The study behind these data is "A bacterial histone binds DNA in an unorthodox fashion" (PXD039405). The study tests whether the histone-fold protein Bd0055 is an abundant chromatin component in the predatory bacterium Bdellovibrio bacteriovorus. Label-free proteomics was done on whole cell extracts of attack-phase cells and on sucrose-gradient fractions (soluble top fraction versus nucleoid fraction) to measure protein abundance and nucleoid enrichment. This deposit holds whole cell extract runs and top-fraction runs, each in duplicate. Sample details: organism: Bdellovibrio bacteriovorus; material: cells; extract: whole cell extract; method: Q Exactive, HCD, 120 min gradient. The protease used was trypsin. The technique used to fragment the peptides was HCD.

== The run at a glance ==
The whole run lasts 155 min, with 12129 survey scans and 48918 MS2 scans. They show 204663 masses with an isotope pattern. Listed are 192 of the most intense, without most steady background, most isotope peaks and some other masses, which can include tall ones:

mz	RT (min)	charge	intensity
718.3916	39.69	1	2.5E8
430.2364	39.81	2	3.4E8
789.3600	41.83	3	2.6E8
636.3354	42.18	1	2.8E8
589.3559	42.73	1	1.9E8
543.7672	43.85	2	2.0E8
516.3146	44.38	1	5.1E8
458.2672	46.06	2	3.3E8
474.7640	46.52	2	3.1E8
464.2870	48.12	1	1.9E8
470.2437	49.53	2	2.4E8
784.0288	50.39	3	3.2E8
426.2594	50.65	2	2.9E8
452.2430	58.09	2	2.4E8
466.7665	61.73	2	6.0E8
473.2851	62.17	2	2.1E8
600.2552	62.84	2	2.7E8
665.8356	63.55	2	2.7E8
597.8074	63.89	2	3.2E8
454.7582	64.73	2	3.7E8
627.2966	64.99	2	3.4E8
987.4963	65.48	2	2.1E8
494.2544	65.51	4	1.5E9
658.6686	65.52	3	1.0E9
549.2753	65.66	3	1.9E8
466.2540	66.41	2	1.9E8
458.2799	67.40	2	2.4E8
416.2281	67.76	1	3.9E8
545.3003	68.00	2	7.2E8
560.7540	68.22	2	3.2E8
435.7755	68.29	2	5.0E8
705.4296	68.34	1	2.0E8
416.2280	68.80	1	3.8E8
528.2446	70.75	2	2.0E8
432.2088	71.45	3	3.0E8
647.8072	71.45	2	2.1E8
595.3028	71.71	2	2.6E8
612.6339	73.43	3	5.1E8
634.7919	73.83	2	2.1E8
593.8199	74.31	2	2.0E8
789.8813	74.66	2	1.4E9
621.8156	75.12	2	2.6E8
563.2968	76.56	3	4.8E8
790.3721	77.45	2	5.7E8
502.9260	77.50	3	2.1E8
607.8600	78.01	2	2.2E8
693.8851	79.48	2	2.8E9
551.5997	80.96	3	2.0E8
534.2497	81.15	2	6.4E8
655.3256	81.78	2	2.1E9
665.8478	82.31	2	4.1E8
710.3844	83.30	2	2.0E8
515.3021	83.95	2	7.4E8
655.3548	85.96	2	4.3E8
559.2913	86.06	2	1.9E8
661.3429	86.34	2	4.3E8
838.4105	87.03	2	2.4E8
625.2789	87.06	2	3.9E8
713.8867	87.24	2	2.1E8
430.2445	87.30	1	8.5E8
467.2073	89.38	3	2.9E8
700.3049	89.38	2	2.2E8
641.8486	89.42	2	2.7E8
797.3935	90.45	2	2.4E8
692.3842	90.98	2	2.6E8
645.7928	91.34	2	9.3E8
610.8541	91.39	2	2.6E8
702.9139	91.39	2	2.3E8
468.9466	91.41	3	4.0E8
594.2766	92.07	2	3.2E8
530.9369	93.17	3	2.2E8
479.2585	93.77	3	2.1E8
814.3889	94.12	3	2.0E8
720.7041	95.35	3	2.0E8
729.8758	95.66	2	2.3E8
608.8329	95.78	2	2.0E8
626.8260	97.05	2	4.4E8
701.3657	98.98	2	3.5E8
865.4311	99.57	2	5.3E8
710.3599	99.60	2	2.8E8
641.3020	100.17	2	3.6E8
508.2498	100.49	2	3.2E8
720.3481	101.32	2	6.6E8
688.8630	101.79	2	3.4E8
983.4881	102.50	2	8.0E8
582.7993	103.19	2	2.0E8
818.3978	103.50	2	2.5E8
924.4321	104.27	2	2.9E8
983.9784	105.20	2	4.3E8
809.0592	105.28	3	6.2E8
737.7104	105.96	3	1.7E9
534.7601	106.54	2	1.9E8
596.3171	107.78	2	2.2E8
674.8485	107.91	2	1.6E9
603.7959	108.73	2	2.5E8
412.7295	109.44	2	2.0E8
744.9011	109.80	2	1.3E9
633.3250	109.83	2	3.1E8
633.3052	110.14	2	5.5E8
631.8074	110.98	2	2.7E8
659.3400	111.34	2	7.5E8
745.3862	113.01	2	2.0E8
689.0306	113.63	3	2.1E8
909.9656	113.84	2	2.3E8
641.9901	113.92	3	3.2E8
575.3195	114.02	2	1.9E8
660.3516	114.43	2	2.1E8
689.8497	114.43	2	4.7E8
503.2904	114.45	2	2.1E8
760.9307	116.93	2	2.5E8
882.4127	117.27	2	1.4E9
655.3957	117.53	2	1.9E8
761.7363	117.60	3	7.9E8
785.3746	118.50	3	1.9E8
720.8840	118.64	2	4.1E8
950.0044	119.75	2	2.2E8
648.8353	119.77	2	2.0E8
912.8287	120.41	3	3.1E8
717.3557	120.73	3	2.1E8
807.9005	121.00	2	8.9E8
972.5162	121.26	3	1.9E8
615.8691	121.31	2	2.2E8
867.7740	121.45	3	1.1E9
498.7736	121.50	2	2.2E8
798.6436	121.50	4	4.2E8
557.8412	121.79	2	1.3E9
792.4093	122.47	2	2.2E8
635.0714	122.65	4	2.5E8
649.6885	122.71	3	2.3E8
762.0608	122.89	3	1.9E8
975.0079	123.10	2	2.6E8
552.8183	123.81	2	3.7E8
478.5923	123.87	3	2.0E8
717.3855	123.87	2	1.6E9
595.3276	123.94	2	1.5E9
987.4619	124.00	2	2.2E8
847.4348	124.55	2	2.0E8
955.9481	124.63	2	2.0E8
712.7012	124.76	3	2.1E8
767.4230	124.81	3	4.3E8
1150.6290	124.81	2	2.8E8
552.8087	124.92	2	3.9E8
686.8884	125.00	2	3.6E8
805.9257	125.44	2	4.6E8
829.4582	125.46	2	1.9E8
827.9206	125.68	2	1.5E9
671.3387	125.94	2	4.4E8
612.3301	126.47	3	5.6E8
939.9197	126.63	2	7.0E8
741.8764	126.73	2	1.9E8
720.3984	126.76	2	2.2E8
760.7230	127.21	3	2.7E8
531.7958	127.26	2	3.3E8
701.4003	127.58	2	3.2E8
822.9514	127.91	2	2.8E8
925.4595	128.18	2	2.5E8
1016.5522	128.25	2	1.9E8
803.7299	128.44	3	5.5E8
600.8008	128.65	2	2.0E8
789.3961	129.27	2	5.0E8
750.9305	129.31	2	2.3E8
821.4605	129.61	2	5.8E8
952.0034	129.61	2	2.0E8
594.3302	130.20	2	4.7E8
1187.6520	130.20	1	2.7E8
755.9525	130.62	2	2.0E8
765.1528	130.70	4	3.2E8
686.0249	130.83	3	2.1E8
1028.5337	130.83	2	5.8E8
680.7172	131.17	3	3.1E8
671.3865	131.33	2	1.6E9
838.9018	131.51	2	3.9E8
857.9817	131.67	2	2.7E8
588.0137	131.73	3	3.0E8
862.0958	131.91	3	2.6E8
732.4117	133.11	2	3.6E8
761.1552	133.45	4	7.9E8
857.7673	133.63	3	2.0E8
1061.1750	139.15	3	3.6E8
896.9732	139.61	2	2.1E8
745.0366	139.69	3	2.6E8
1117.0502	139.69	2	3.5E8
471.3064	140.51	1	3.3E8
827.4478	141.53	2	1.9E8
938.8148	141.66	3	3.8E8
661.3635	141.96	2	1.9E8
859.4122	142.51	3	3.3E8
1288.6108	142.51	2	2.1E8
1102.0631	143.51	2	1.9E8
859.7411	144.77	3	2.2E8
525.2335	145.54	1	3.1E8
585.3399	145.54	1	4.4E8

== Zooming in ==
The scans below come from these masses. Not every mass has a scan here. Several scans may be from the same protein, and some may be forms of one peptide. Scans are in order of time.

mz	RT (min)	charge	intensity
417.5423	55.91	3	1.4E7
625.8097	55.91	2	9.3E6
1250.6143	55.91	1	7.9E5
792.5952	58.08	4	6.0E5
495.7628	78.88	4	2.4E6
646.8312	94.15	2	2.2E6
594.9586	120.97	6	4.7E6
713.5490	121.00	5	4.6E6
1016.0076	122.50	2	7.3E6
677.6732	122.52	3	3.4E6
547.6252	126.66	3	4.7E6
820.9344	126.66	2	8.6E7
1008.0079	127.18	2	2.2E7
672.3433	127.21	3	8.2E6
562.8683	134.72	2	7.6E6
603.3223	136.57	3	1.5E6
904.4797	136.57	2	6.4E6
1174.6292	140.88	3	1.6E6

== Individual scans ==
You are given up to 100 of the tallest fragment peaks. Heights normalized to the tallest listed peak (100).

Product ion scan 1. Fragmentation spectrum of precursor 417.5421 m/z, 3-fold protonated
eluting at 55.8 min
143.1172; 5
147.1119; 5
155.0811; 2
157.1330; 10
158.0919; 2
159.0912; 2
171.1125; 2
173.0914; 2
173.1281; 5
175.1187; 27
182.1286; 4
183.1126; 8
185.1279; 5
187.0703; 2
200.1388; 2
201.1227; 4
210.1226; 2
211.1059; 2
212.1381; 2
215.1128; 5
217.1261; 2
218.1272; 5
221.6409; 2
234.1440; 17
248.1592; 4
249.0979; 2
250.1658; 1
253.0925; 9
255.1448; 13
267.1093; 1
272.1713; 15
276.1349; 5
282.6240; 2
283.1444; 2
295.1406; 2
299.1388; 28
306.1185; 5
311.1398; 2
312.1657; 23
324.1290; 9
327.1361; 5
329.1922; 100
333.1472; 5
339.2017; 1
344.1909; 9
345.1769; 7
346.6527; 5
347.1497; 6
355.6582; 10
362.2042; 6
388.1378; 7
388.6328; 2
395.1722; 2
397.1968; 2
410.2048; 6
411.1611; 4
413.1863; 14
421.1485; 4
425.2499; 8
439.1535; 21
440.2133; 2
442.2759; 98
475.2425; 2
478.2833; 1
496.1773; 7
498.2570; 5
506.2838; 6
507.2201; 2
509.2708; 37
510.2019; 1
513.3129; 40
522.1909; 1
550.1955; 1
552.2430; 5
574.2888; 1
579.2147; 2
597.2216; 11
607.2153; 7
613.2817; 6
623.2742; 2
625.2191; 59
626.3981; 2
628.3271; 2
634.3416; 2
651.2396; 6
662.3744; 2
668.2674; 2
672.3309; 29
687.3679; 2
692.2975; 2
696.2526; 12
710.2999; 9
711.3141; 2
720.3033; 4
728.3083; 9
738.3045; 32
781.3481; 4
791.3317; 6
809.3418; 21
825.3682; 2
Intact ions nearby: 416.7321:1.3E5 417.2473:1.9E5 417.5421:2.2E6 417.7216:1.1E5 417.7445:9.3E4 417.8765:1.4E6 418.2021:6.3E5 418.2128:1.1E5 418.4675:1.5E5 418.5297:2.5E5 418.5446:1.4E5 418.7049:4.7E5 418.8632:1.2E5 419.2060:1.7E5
What it could be:
* GEHDGELAIGPR (confidence 99%)
Ions assigned: y1 +R (175.12), y2 +P (272.17), y3 +G (329.19), y4 +I (442.28), y4 2+ (221.64), y5 +A (513.31), y6 +L (626.40), b2 +GE (187.07), b3 +H (324.13), b4 +D (439.15), b5 +G (496.18), b6 +E (625.22), b7 +L (738.30), b8 +A (809.34), y1-NH3 (158.09), y2-NH3 (255.14), y3-NH3 (312.17), y4-NH3 (425.25), b3-H2O (306.12), b4-H2O (421.15), b6-H2O (607.22), b8-H2O (791.33), a4 (411.16), a6 (597.22), a8 (781.35), int(IG-CO) (143.12), int(GP) (155.08), int(LA-CO) (157.13), int(IG) (171.11), int(LA) (185.13), int(EH-H2O) (249.10), int(HD) (253.09), int(EH) (267.11), int(AIGP) (339.20)

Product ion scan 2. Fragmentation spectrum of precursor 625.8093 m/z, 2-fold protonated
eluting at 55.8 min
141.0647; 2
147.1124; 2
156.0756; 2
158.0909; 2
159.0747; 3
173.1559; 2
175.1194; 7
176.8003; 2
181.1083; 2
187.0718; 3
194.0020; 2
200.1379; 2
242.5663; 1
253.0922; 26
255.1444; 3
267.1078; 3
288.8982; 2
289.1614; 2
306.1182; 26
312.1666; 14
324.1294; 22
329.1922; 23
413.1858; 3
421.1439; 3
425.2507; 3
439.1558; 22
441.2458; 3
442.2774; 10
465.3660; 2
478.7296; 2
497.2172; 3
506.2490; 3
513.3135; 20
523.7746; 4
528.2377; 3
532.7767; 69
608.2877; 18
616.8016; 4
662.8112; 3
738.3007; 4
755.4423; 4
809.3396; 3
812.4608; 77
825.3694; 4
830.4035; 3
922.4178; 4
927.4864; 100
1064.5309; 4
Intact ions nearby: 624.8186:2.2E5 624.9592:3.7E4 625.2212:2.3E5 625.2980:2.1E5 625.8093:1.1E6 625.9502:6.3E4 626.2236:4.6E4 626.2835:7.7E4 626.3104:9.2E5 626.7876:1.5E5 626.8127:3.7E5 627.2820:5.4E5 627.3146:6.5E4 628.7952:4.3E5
The same neutral mass as scan 1, at another charge and at about the same time. Shared peaks include scan 1's b3, b4, b7, b8, y1, y3, y4 and y5.
What it could be:
* GEHDGELAIGPR (confidence 99%)
Ions assigned: y1 +R (175.12), y3 +GP (329.19), y4 +I (442.28), y5 +A (513.31), y7 +EL (755.44), y8 +G (812.46), y9 +D (927.49), y10 2+ +H (532.78), b2 +GE (187.07), b3 +H (324.13), b4 +D (439.16), b7 +GEL (738.30), b8 +A (809.34), b9 +I (922.42), y1-NH3 (158.09), y2-NH3 (255.14), y3-NH3 (312.17), y4-NH3 (425.25), y10-H2O 2+ (523.77), b3-H2O (306.12), b4-H2O (421.14), a2 (159.07), precursor-H2O 2+ (616.80), int(HD) (253.09), int(EH) (267.11)

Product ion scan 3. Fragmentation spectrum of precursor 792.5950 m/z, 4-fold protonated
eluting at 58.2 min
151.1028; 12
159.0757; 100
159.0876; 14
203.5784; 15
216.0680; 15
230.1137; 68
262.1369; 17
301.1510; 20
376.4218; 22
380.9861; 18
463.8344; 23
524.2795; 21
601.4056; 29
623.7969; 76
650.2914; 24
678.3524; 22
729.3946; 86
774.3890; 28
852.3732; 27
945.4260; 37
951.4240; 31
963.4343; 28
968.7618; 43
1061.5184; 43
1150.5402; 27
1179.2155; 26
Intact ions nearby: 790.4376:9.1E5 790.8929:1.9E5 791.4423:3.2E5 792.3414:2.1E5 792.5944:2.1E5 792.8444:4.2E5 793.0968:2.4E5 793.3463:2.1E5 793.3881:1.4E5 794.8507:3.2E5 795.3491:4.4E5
What it could be: not identified

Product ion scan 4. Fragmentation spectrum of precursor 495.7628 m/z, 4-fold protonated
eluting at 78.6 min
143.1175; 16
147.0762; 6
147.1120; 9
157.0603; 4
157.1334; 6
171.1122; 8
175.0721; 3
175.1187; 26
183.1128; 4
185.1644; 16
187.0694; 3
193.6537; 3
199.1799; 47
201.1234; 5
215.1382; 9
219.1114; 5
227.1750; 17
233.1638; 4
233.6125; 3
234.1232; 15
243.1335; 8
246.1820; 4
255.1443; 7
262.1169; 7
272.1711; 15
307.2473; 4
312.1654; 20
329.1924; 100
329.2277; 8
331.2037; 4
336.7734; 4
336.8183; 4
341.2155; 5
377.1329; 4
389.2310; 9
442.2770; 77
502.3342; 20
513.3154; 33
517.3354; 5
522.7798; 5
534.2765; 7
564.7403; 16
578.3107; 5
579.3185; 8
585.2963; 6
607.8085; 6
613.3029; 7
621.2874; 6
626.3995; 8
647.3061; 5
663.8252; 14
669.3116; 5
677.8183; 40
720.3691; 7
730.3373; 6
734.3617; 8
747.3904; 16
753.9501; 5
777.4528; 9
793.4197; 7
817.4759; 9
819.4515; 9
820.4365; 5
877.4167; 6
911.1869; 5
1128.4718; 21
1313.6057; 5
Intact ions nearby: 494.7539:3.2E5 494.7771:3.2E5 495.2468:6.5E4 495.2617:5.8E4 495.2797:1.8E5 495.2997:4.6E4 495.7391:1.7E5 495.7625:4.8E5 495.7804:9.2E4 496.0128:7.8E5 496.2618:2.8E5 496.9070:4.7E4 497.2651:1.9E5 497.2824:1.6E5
Compared with scan 1, the neutral mass is about 729.42 Da heavier. Shared peaks include that scan's y1, y2, y3, y4, y5 and y6.
What it could be:
* LINFNKGEHDGELAIGPR (confidence 99%)
Ions assigned: y1 +R (175.12), y2 +P (272.17), y3 +G (329.19), y4 +I (442.28), y5 +A (513.32), y6 +L (626.40), y16 3+ (585.30), b2 +LI (227.18), b3 +N (341.22), b11 2+ (613.30), b12 2+ +E (677.82), b13 2+ +L (734.36), y2-NH3 (255.14), y3-NH3 (312.17), b12-NH3 2+ (669.31), a2 (199.18), int(IG-CO) (143.12), int(IG) (171.11), int(GE) (187.07), int(EL-CO) (215.14), int(NF-CO) (234.12), int(EL) (243.13), int(NF) (262.12)

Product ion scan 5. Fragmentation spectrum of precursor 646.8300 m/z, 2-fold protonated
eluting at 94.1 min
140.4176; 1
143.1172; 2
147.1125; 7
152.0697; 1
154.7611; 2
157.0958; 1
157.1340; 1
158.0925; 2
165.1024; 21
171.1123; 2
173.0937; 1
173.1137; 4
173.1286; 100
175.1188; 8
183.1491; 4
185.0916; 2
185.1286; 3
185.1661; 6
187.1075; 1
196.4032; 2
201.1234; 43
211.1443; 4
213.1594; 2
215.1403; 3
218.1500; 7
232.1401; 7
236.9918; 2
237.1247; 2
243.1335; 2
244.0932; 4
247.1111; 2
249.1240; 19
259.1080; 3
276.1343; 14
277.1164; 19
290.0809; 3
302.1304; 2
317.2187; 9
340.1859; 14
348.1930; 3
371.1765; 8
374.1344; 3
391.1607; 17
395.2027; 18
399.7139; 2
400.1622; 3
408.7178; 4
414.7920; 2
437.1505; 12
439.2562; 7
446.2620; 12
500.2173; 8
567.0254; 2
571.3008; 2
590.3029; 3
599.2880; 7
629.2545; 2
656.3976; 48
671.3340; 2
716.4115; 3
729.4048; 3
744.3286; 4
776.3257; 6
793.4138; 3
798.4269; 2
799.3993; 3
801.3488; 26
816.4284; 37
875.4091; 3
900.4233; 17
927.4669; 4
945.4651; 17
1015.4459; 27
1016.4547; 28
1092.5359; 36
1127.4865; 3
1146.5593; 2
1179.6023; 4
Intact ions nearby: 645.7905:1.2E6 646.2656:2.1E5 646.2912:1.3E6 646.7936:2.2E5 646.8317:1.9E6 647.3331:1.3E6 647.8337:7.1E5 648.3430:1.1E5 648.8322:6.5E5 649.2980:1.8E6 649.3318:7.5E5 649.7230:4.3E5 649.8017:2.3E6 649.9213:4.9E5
What it could be:
* TVFEC(cam)PIEVAK (confidence 99%)
Ions assigned: y1 +K (147.11), y2 +A (218.15), y3 +V (317.22), y4 +E (446.26), y6 +PI (656.40), y7 +C(cam) (816.43), y7 2+ (408.72), y8 +E (945.47), y9 +F (1092.54), b2 +TV (201.12), b3 +F (348.19), b10 (1146.56), y7-H2O (798.43), y7-NH3 (799.40), y7-H2O 2+ (399.71), y8-H2O (927.47), a2 (173.13), int(VA-CO) (143.12), int(VA) (171.11), int(PI-CO) (183.15), int(PI) (211.14), int(IE-CO) (215.14), int(IE) (243.13), int(FE-CO) (249.12), int(FE-H2O) (259.11), int(FE) (277.12), int(EC(cam)) (290.08), int(PIE) (340.19), int(C(cam)PI) (371.18), int(FEC(cam)) (437.15), int(PIEV) (439.26), int(EC(cam)PI) (500.22)
Apparently also in the isolation window: FQDVGSFDYGR [z=2] - y1 (175.12), y2 (232.14), b2 (276.13), b3 (391.16), y3 (395.20), y6 (744.33), y7 (801.35), y8 (900.42), y9 (1015.45)

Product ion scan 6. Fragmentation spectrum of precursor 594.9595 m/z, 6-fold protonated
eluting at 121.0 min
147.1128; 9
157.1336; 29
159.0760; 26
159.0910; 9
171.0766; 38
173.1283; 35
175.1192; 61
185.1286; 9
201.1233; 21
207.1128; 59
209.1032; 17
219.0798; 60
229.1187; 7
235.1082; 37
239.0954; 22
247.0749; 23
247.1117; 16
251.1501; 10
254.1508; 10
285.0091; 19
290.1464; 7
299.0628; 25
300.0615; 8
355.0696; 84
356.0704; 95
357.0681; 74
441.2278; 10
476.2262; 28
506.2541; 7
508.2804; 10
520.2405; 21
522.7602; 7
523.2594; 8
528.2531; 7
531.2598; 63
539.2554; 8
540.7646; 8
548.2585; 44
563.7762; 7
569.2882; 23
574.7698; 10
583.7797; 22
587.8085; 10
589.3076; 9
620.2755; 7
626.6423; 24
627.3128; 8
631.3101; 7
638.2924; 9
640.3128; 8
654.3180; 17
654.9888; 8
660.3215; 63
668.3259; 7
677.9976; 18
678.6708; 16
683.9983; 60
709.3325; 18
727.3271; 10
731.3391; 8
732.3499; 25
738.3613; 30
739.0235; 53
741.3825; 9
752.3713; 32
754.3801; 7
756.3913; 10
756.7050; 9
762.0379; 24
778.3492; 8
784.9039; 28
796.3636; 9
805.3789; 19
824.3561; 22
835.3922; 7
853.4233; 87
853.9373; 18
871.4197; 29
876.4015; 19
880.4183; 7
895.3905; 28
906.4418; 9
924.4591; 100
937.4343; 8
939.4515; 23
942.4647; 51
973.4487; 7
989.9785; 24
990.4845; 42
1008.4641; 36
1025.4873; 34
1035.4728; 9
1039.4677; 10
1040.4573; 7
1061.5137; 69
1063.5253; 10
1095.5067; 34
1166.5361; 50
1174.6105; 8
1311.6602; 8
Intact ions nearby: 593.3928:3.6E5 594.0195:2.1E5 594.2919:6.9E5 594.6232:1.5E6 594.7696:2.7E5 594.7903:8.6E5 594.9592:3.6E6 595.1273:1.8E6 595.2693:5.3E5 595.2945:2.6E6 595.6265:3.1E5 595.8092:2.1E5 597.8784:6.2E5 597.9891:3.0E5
What it could be:
* ASLDGQHSIEGALAYATGDHSGLHIHATYLWDR isolated at M+2 (confidence 99%)
Ions assigned: y1 +R (175.12), y2 +D (290.15), y3 +W (476.23), y4 +L (589.31), y5 +Y (752.37), y6 +T (853.42), y7 +A (924.46), y8 +H (1061.51), y8 2+ (531.26), y9 +I (1174.61), y9 2+ (587.81), y10 +H (1311.66), y12 2+ +GL (741.38), y13 2+ +S (784.90), y14 3+ +H (569.29), y16 2+ +GD (939.45), y16 3+ (626.64), y17 2+ +T (989.98), y17 3+ (660.32), y18 2+ +A (1025.49), y18 3+ (684.00), y19 3+ +Y (738.36), y20 3+ +A (762.04), b2 +AS (159.08), b7 (709.33), b8 +S (796.36), b11 +IEG (1095.51), b11 2+ (548.26), b12 +A (1166.54), b12 2+ (583.78), b13 2+ +L (640.31), b26 3+ (880.42), y7-H2O (906.44), b3-H2O (254.15), b8-H2O (778.35), b11-H2O 2+ (539.26), b12-H2O 2+ (574.77), b13-H2O 2+ (631.31), int(AL-CO) (157.13), int(SL-CO) (173.13), int(AL) (185.13), int(SL) (201.12), int(AY-CO) (207.11), int(HA) (209.10), int(LD) (229.12), int(AY) (235.11), int(LH) (251.15), imm. W (159.09), y17 2+ 13C (990.48)

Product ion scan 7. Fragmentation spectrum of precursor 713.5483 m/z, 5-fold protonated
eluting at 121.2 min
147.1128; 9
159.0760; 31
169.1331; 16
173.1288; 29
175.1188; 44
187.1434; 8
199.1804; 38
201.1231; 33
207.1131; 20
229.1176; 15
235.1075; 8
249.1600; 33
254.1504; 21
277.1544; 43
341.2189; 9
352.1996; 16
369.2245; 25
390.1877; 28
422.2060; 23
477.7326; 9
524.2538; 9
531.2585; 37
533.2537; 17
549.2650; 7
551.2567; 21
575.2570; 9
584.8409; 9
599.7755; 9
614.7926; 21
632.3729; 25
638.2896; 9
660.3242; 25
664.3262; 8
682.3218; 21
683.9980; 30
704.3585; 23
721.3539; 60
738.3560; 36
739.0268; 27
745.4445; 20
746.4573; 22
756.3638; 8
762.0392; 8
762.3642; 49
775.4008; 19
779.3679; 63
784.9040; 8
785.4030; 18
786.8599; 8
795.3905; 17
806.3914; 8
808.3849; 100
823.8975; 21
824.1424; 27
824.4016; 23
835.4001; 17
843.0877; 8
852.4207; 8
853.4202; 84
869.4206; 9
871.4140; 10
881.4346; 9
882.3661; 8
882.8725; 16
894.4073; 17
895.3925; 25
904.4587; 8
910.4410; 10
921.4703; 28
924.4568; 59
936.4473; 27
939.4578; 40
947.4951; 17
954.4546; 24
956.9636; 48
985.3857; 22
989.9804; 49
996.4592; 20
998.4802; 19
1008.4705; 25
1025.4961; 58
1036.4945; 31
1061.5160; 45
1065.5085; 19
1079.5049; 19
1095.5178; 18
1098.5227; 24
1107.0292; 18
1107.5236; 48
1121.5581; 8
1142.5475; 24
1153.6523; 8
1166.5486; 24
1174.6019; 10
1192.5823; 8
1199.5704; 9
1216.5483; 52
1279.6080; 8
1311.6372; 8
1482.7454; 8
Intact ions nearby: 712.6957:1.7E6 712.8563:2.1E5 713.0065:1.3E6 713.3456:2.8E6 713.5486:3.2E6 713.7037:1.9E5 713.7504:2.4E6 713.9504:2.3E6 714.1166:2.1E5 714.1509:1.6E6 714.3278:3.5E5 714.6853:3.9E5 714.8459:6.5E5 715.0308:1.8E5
What it could be:
* ASLDGQHSIEGALAYATGDHSGLHIHATYLWDR isolated at M+1 (confidence 90%)
Ions assigned: y1 +R (175.12), y6 (853.42), y7 +A (924.46), y8 +H (1061.52), y8 2+ (531.26), y9 +I (1174.60), y13 2+ (784.90), y16 2+ +GDH (939.46), y17 2+ +T (989.98), y17 3+ (660.32), y18 2+ +A (1025.50), y18 3+ (684.00), y19 2+ +Y (1107.03), y19 3+ (738.36), y20 2+ +A (1142.55), y20 3+ (762.04), b2 +AS (159.08), b11 (1095.52), b12 +A (1166.55), y6-H2O (835.40), y11-NH3 2+ (704.36), y19-NH3 2+ (1098.52), b3-H2O (254.15), b12-NH3 2+ (575.26), y13 2+ 13C (785.40), y19 2+ 13C (1107.52)

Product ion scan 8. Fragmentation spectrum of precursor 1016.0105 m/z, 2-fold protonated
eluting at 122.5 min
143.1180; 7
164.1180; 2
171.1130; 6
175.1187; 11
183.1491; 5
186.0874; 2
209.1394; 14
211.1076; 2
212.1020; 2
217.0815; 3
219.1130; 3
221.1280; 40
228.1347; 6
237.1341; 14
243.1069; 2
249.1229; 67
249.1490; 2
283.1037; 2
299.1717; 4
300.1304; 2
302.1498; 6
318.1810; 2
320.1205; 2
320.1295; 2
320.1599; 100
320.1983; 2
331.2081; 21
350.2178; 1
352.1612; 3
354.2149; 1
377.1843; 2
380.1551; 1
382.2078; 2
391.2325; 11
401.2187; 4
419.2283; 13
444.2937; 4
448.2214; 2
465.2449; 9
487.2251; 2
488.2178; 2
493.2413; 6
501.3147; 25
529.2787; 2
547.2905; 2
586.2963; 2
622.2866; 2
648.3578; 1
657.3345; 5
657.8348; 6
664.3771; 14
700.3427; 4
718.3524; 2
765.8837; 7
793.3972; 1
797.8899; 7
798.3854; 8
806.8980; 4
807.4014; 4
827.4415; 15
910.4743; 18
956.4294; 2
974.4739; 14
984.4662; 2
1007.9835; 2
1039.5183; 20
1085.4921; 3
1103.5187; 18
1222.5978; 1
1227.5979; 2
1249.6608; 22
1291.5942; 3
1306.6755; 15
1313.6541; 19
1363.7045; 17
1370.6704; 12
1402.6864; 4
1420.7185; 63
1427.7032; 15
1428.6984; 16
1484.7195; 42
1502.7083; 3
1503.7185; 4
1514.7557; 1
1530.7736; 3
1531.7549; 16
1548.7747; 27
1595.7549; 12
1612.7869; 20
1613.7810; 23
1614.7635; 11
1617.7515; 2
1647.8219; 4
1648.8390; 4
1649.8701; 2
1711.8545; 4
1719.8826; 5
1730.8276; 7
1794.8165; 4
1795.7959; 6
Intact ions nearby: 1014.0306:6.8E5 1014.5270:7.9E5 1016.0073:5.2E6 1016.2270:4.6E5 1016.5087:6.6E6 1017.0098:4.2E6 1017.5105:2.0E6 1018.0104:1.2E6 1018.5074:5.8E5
What it could be:
* TFAVQGGGPIEM(ox)YYGLGVR (confidence 90%)
Ions assigned: y1 +R (175.12), y3 +GV (331.21), y4 +L (444.29), y5 +G (501.31), y6 +Y (664.38), y7 +Y (827.44), y8 +M(ox) (974.47), y9 +E (1103.52), y11 +PI (1313.65), y11 2+ (657.33), y12 +G (1370.67), y13 +G (1427.70), y14 +G (1484.72), y15 +Q (1612.79), y15 2+ (806.90), y16 +V (1711.85), b2 +TF (249.12), b3 +A (320.16), b4 +V (419.23), b5 +Q (547.29), b8 +GGG (718.35), y11-CH4SO (1249.66), y12-CH4SO (1306.68), y13-CH4SO (1363.70), y14-CH4SO (1420.72), y15-CH4SO (1548.77), y15-NH3 (1595.75), y15-H2O 2+ (797.89), b3-H2O (302.15), b4-H2O (401.22), b5-H2O (529.28), b6-H2O (586.30), b8-H2O (700.34), b9-NH3 (798.39), b10-H2O (910.47), b11-H2O (1039.52), a2 (221.13), a4 (391.23), int(AV-CO) (143.12), int(AV) (171.11), int(QG) (186.09), int(GGP) (212.10), int(FA) (219.11), int(VQ) (228.13), int(QGG) (243.11), int(AVQ) (299.17), int(QGGG) (300.13), int(FAV) (318.18), int(PIEM(ox)) (487.23), y11 2+ 13C (657.83), y15 2+ 13C (807.40), y13 13C (1428.70), y15 13C (1613.78)

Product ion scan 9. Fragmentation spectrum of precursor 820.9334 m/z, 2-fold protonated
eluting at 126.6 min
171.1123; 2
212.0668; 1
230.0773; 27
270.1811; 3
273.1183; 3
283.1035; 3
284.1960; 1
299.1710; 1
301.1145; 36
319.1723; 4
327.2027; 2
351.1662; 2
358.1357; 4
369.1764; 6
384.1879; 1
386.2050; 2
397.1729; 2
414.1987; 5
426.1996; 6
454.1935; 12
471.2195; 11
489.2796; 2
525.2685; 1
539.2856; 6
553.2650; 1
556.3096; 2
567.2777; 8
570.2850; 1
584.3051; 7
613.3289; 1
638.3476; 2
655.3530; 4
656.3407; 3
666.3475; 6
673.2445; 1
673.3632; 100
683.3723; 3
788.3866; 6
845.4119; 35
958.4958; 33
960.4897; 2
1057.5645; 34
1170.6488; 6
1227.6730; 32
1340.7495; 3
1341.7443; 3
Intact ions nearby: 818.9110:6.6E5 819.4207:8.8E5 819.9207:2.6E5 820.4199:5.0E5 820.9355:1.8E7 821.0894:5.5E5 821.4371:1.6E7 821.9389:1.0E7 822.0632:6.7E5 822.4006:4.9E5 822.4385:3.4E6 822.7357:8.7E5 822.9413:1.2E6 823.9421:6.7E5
What it could be:
* DNAIGIVLGDPSGISGR (confidence 98%)
Ions assigned: y3 +SGR (319.17), y5 +GI (489.28), y7 +PS (673.36), y8 +D (788.39), y9 +G (845.41), y10 +L (958.50), y11 +V (1057.56), y12 +I (1170.65), y13 +G (1227.67), y14 +I (1340.75), b2 +DN (230.08), b3 +A (301.11), b4 +I (414.20), b5 +G (471.22), b6 +I (584.31), b7 +V (683.37), y7-H2O (655.35), y7-NH3 (656.34), b2-H2O (212.07), b3-H2O (283.10), b4-NH3 (397.17), b5-NH3 (454.19), b6-NH3 (567.28), b7-NH3 (666.35), a3 (273.12), a4 (386.21), a6 (556.31), int(IG) (171.11), int(GIV) (270.18), int(IGI) (284.20), int(NAI) (299.17), y14 13C (1341.74)

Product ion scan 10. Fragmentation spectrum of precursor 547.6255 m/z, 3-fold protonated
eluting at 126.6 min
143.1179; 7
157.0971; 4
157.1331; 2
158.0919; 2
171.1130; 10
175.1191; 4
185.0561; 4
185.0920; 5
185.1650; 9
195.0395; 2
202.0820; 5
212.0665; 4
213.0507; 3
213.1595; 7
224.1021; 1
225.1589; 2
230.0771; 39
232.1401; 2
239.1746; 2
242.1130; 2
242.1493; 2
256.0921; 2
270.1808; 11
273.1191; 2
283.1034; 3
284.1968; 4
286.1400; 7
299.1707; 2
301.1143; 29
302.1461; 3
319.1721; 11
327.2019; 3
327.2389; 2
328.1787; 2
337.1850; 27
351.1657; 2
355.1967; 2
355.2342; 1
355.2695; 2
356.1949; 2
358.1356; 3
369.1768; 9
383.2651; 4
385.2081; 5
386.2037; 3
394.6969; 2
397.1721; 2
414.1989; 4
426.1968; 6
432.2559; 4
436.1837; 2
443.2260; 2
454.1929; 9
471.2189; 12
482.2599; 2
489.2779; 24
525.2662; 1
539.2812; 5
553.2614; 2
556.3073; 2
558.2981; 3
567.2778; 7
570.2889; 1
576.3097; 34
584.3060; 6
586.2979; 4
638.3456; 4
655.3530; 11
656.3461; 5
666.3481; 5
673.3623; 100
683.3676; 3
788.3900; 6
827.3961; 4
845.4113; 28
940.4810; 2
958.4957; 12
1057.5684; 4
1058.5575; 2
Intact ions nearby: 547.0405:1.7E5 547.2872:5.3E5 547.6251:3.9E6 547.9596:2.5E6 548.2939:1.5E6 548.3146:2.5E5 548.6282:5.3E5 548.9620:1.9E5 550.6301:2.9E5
Same neutral mass as scan 9, in a different charge state and at about the same time. Recurring here: that scan's b7, y3, y5, y7, y8, y9, y10 and y11.
What it could be:
* DNAIGIVLGDPSGISGR (confidence 98%)
Ions assigned: y1 +R (175.12), y2 +G (232.14), y3 +S (319.17), y4 +I (432.26), y5 +G (489.28), y6 +S (576.31), y7 +P (673.36), y7 2+ (337.19), y8 +D (788.39), y8 2+ (394.70), y9 +G (845.41), y10 +L (958.50), y11 +V (1057.57), b2 +DN (230.08), b3 +A (301.11), b4 +I (414.20), b5 +G (471.22), b6 +I (584.31), b7 +V (683.37), y1-NH3 (158.09), y3-NH3 (302.15), y6-H2O (558.30), y7-H2O (655.35), y7-H2O 2+ (328.18), y9-H2O (827.40), y10-H2O (940.48), b2-H2O (212.07), b2-NH3 (213.05), b3-H2O (283.10), b4-NH3 (397.17), b5-NH3 (454.19), b6-NH3 (567.28), b7-NH3 (666.35), a2 (202.08), a3 (273.12), a4 (386.20), a5 (443.23), a6 (556.31), int(IG-CO) (143.12), int(PS-CO) (157.10), int(IG) (171.11), int(PS) (185.09), int(IV-CO) (185.17), int(IV) (213.16), int(PSG-H2O) (224.10), int(PSG) (242.11), int(AIG) (242.15), int(GIV) (270.18), int(IGI) (284.20), int(LGD) (286.14), int(NAI) (299.17), int(PSGI) (355.20), int(AIGI) (355.23), int(NAIG) (356.19), int(IGIV) (383.27), int(VLGD) (385.21)

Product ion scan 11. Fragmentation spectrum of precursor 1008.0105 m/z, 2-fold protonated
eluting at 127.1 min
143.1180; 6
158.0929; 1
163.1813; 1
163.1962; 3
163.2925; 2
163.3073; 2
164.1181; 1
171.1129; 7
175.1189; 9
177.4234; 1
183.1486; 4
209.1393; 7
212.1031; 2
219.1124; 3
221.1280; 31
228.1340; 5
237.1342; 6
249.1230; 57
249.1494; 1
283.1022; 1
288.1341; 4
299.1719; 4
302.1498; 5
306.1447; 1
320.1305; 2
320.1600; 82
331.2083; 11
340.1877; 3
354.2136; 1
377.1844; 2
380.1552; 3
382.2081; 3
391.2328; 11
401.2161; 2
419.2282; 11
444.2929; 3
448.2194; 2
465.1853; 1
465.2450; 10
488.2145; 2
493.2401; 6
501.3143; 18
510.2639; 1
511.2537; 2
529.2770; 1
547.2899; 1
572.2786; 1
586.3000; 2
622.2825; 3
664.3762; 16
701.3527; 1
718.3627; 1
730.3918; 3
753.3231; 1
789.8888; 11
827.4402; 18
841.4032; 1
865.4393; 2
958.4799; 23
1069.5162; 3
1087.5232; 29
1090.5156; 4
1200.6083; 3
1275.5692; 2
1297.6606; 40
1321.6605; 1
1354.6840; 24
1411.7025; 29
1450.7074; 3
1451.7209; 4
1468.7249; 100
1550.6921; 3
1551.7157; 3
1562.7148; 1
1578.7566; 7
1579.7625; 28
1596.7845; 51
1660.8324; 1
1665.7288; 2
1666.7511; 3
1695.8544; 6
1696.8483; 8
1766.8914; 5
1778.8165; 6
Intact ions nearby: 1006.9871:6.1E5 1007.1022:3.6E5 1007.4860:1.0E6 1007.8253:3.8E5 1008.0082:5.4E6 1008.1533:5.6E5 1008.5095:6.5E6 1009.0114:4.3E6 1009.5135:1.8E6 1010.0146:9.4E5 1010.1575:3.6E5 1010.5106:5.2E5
Against scan 8, this peptide measures about 16.00 Da lighter. Recurring here: scan 8's b4, b5, y1, y3, y4, y5, y6 and y7. Shifted by that mass: that scan's y8 to 958.48, y9 to 1087.52, y11 to 1297.66, y12 to 1354.68, y13 to 1411.70.
What it could be:
* TFAVQGGGPIEMYYGLGVR (confidence 99%)
Ions assigned: y1 +R (175.12), y3 +GV (331.21), y4 +L (444.29), y5 +G (501.31), y6 +Y (664.38), y7 +Y (827.44), y8 +M (958.48), y9 +E (1087.52), y10 +I (1200.61), y11 +P (1297.66), y12 +G (1354.68), y13 +G (1411.70), y14 +G (1468.72), y15 +Q (1596.78), y16 +V (1695.85), y17 +A (1766.89), b2 +TF (249.12), b3 +A (320.16), b4 +V (419.23), b5 +Q (547.29), y1-NH3 (158.09), y9-H2O (1069.52), y14-H2O (1450.71), y15-NH3 (1579.76), y15-H2O 2+ (789.89), b3-H2O (302.15), b4-H2O (401.22), b5-H2O (529.28), b6-H2O (586.30), a2 (221.13), a4 (391.23), int(AV-CO) (143.12), int(AV) (171.11), int(GGP) (212.10), int(FA) (219.11), int(VQ) (228.13), int(AVQ) (299.17), int(PIE) (340.19), y14-H2O 13C (1451.72), y16 13C (1696.85)

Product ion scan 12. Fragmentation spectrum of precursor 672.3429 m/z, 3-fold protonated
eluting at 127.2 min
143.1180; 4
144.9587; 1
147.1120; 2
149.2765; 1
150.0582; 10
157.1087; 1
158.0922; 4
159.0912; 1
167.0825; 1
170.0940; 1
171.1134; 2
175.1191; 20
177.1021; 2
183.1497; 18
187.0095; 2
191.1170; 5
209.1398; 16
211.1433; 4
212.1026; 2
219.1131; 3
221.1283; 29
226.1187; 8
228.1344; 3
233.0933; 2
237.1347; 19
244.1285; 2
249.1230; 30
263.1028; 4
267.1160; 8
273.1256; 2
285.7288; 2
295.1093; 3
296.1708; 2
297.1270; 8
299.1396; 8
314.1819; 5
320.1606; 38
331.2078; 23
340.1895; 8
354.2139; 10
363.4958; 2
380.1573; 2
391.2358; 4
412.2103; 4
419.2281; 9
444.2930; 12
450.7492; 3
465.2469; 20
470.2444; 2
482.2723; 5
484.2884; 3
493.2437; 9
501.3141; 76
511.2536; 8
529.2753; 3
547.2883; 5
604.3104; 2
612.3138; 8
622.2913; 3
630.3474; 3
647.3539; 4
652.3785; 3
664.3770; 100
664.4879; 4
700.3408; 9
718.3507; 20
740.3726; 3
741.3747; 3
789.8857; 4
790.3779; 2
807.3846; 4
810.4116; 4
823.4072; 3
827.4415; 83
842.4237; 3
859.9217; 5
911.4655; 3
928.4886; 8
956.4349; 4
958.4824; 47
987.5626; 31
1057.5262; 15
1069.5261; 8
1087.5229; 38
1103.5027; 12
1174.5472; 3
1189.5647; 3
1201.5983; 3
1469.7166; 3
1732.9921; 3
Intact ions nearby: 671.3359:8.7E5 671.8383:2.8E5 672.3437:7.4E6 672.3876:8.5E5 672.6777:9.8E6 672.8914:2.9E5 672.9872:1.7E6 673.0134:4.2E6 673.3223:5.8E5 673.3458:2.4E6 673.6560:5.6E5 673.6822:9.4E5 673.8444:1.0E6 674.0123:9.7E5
Same neutral mass as scan 11, at another charge and at about the same time. The peaks in common include that scan's y1, y3, y4, y5, y6, y7, y8 and y9.
What it could be:
* TFAVQGGGPIEMYYGLGVR (confidence 99%)
Ions assigned: y1 +R (175.12), y3 +GV (331.21), y4 +L (444.29), y5 +G (501.31), y6 +Y (664.38), y7 +Y (827.44), y8 +M (958.48), y9 +E (1087.52), b2 +TF (249.12), b3 +A (320.16), b4 +V (419.23), b5 +Q (547.29), b6 +G (604.31), b8 +GG (718.35), b10 +PI (928.49), b11 +E (1057.53), y1-H2O (157.11), y1-NH3 (158.09), y3-NH3 (314.18), y5-NH3 (484.29), y6-NH3 (647.35), y7-NH3 (810.41), y15-H2O 2+ (789.89), y15-NH3 2+ (790.38), b5-H2O (529.28), b8-H2O (700.34), b10-NH3 (911.47), a2 (221.13), a4 (391.24), int(AV-CO) (143.12), int(AV) (171.11), int(PI-CO) (183.15), int(FA-CO) (191.12), int(PI) (211.14), int(GGP) (212.10), int(FA) (219.11), int(VQ) (228.13), int(MY-CO) (267.12), int(MY) (295.11), int(PIE) (340.19)

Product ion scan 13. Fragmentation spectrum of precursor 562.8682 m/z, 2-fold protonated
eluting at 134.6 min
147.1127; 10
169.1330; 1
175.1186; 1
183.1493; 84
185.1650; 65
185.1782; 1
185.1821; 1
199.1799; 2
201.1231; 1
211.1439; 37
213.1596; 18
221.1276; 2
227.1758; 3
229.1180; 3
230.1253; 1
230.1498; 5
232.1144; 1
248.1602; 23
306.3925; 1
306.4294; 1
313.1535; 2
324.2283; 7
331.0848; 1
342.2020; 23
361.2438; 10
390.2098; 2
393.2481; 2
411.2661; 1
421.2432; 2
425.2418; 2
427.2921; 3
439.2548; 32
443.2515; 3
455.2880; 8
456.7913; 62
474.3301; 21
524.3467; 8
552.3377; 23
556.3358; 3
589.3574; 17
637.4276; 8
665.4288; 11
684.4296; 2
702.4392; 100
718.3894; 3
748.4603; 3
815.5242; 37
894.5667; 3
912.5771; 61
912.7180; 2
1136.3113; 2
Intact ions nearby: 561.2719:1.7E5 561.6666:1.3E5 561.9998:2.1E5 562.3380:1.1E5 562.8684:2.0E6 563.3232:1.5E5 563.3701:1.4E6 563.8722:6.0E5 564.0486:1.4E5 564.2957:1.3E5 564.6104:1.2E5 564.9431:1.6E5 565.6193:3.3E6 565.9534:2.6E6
What it could be:
* IVPILDLLTK (confidence 99%)
Ions assigned: y1 +K (147.11), y2 +T (248.16), y3 +L (361.24), y4 +L (474.33), y5 +D (589.36), y6 +L (702.44), y7 +I (815.52), y8 +P (912.58), y8 2+ (456.79), b2 +IV (213.16), y2-H2O (230.15), y6-H2O (684.43), y8-H2O (894.57), a2 (185.17), int(PI-CO) (183.15), int(IL-CO) (199.18), int(LD-CO) (201.12), int(PI) (211.14), int(IL) (227.18), int(LD) (229.12), int(PIL) (324.23), int(ILD) (342.20), int(PILD) (439.25), int(DLLT) (443.25), int(ILDL) (455.29), int(PILDL) (552.34)

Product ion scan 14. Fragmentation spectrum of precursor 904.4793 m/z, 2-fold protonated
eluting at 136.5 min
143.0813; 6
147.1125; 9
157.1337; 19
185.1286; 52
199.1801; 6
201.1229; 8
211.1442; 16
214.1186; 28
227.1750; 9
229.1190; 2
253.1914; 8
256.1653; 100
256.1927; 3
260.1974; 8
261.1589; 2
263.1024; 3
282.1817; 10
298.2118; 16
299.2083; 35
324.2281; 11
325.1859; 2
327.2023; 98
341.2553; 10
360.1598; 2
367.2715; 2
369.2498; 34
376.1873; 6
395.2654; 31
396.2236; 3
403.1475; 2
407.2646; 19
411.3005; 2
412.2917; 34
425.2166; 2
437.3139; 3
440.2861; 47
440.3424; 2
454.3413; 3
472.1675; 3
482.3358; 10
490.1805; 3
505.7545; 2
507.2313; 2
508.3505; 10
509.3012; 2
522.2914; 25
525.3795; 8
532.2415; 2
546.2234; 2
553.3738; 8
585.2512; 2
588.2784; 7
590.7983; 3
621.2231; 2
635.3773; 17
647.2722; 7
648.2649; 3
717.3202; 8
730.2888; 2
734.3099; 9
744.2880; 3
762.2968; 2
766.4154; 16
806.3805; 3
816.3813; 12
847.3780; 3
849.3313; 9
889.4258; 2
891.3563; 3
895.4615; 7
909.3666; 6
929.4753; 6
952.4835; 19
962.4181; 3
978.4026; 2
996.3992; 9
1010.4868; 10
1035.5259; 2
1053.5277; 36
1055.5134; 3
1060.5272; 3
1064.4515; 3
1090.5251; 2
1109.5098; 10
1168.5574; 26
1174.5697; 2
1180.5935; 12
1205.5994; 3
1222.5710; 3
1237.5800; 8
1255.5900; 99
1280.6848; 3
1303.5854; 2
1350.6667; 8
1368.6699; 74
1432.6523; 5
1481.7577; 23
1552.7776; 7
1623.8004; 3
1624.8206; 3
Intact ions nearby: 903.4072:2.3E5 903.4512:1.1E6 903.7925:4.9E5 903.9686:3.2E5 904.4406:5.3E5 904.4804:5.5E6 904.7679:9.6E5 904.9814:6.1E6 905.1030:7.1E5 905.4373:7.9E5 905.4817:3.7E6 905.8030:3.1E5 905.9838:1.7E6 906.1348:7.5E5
What it could be:
* LAAALLSDTGEMLDFIK (confidence 99%)
Ions assigned: y1 +K (147.11), y2 +I (260.20), y3 +F (407.26), y4 +D (522.29), y5 +L (635.38), y6 +M (766.42), y7 +E (895.46), y8 +G (952.48), y9 +T (1053.53), y10 +D (1168.56), y11 +S (1255.59), y12 +L (1368.67), y13 +L (1481.76), y14 +A (1552.78), b2 +LA (185.13), b3 +A (256.17), b4 +A (327.20), b5 +L (440.29), b6 +L (553.37), y9-H2O (1035.53), y11-H2O (1237.58), y12-H2O (1350.67), a2 (157.13), a4 (299.21), a5 (412.29), a6 (525.38), int(AA) (143.08), int(LL-CO) (199.18), int(LS) (201.12), int(AAA) (214.12), int(LL) (227.18), int(LD) (229.12), int(FI) (261.16), int(DF) (263.10), int(ALL) (298.21), int(MLD) (360.16), int(AALL) (369.25), int(LDF) (376.19), int(DTGE) (403.15)

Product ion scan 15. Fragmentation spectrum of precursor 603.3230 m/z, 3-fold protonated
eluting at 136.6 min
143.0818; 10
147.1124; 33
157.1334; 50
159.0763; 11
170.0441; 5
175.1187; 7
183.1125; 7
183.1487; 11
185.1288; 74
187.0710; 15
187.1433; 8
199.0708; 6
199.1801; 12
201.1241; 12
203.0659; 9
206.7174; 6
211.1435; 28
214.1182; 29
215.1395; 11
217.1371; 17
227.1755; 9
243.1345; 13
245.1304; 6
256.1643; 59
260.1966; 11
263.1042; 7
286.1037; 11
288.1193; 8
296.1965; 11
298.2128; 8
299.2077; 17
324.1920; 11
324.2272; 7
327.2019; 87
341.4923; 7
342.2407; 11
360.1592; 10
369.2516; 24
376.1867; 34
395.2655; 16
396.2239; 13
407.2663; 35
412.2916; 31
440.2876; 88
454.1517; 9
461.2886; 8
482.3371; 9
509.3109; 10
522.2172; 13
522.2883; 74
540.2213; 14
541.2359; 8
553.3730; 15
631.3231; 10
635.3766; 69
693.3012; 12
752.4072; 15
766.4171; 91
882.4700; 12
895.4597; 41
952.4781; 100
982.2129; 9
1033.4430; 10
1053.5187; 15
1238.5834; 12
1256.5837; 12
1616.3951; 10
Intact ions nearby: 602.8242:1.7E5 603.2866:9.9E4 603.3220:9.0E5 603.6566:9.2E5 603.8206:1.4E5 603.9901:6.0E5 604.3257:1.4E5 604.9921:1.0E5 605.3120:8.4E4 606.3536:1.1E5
The same neutral mass as scan 14, in a different charge state and at about the same time. Recurring here: that scan's y2, y3, y4, y5, y6, y7, y8 and y9.
What it could be:
* LAAALLSDTGEMLDFIK (confidence 99%)
Ions assigned: y1 +K (147.11), y2 +I (260.20), y3 +F (407.27), y4 +D (522.29), y5 +L (635.38), y6 +M (766.42), y7 +E (895.46), y8 +G (952.48), y9 +T (1053.52), b2 +LA (185.13), b3 +A (256.16), b4 +A (327.20), b5 +L (440.29), b6 +L (553.37), a2 (157.13), a4 (299.21), a5 (412.29), int(AA) (143.08), int(TG) (159.08), int(LS-H2O) (183.11), int(GE) (187.07), int(LL-CO) (199.18), int(LS) (201.12), int(SD) (203.07), int(AAA) (214.12), int(ML-CO) (217.14), int(LL) (227.18), int(ML) (245.13), int(DF) (263.10), int(TGE) (288.12), int(ALL) (298.21), int(MLD) (360.16), int(AALL) (369.25), int(LDF) (376.19)

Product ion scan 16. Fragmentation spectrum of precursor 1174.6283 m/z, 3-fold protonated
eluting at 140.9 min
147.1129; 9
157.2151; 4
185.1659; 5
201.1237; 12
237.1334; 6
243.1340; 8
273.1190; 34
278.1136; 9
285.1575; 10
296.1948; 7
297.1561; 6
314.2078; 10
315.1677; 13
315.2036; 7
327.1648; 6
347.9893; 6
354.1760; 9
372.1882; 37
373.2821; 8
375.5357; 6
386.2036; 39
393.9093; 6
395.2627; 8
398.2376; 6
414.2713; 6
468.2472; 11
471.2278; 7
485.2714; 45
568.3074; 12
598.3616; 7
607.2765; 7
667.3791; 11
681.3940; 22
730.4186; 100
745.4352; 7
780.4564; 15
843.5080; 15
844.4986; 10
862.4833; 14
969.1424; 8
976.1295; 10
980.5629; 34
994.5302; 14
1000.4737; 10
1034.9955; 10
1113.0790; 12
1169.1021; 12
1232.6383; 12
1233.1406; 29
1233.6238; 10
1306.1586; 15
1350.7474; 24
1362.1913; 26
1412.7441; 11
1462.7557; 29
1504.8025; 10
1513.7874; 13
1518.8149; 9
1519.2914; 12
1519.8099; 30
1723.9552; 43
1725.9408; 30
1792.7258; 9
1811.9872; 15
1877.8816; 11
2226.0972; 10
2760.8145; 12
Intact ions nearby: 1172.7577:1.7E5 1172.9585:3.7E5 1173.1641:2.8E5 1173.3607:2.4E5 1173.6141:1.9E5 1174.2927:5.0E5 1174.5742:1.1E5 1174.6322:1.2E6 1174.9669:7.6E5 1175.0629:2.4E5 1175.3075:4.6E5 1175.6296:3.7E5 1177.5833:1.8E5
What it could be:
* ISNAVLTVLEQQGEDLSPLYEQIHLPMELLK isolated at M+1 (confidence 65%)
* ISNAVLTVLEQQ(deam)GEDLSPLYEQIHLPMELLK (confidence 20%)
* ISNAVLTVLEQ(deam)QGEDLSPLYEQIHLPMELLK (confidence 15%)
Ions assigned for the first candidate: y1 +K (147.11), y3 +LL (373.28), y6 +PME (730.42), y7 +L (843.51), y8 +H (980.56), y11 +EQI (1350.75), y12 +Y (1513.79), y14 +PL (1723.96), y14 2+ (862.48), y19 2+ (1113.08), y23 2+ (1362.19), y26 2+ +LTV (1518.81), b2 +IS (201.12), b3 +N (315.17), b4 +A (386.20), b5 +V (485.27), b6 +L (598.36), y21-NH3 2+ (1232.64), b3-H2O (297.16), b5-NH3 (468.25), b7-H2O (681.39), b8-H2O (780.46), int(LE) (243.13), int(SNA) (273.12), int(NAV) (285.16), int(VLT) (314.21), int(SNAV) (372.19), int(NAVL) (398.24), int(LPME) (471.23), y21-NH3 2+ 13C (1233.14)

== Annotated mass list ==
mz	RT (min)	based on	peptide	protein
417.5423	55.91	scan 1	GEHDGELAIGPR	Outer membrane protein beta-barrel domain-containing protein (Q6MMD2)
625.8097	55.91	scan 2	GEHDGELAIGPR	Outer membrane protein beta-barrel domain-containing protein (Q6MMD2)
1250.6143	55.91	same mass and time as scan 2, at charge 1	GEHDGELAIGPR	Outer membrane protein beta-barrel domain-containing protein (Q6MMD2)
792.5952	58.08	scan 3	no label	-
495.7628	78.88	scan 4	LINFNKGEHDGELAIGPR	Outer membrane protein beta-barrel domain-containing protein (Q6MMD2)
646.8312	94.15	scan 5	TVFEC(cam)PIEVAK	glk
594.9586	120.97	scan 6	ASLDGQHSIEGALAYATGDHSGLHIHATYLWDR isolated at M+2	Outer membrane protein beta-barrel domain-containing protein (Q6MMD2)
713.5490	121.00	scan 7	ASLDGQHSIEGALAYATGDHSGLHIHATYLWDR isolated at M+1	Outer membrane protein beta-barrel domain-containing protein (Q6MMD2)
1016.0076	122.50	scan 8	TFAVQGGGPIEM(ox)YYGLGVR	Outer membrane protein beta-barrel domain-containing protein (Q6MMD2)
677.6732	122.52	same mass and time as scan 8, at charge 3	TFAVQGGGPIEM(ox)YYGLGVR	Outer membrane protein beta-barrel domain-containing protein (Q6MMD2)
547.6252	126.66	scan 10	DNAIGIVLGDPSGISGR	Outer membrane protein beta-barrel domain-containing protein (Q6MMD2)
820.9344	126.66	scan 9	DNAIGIVLGDPSGISGR	Outer membrane protein beta-barrel domain-containing protein (Q6MMD2)
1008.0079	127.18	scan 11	TFAVQGGGPIEMYYGLGVR	Outer membrane protein beta-barrel domain-containing protein (Q6MMD2)
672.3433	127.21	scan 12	TFAVQGGGPIEMYYGLGVR	Outer membrane protein beta-barrel domain-containing protein (Q6MMD2)
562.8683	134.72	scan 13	IVPILDLLTK	glk
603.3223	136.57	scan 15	LAAALLSDTGEMLDFIK	glk
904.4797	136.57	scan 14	LAAALLSDTGEMLDFIK	glk
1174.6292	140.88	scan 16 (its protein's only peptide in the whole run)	ISNAVLTVLEQQGEDLSPLYEQIHLPMELLK isolated at M+1 (uncertain)	Uncharacterized protein (Q6MPQ3) (rests on one peptide)

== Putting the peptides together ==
- Scans 1, 2, 4, 6, 7, 8, 9, 10, 11 and 12: 5 peptides of Outer membrane protein beta-barrel domain-containing protein (Bd1703, Q6MMD2). These scans cover residues 15-64 and 67-103 of its 147 residues.
- Scans 5, 13, 14 and 15: 3 peptides of Glucokinase (glk, Q6MNM4). These scans cover residues 17-33, 104-113 and 290-300 of its 320 residues.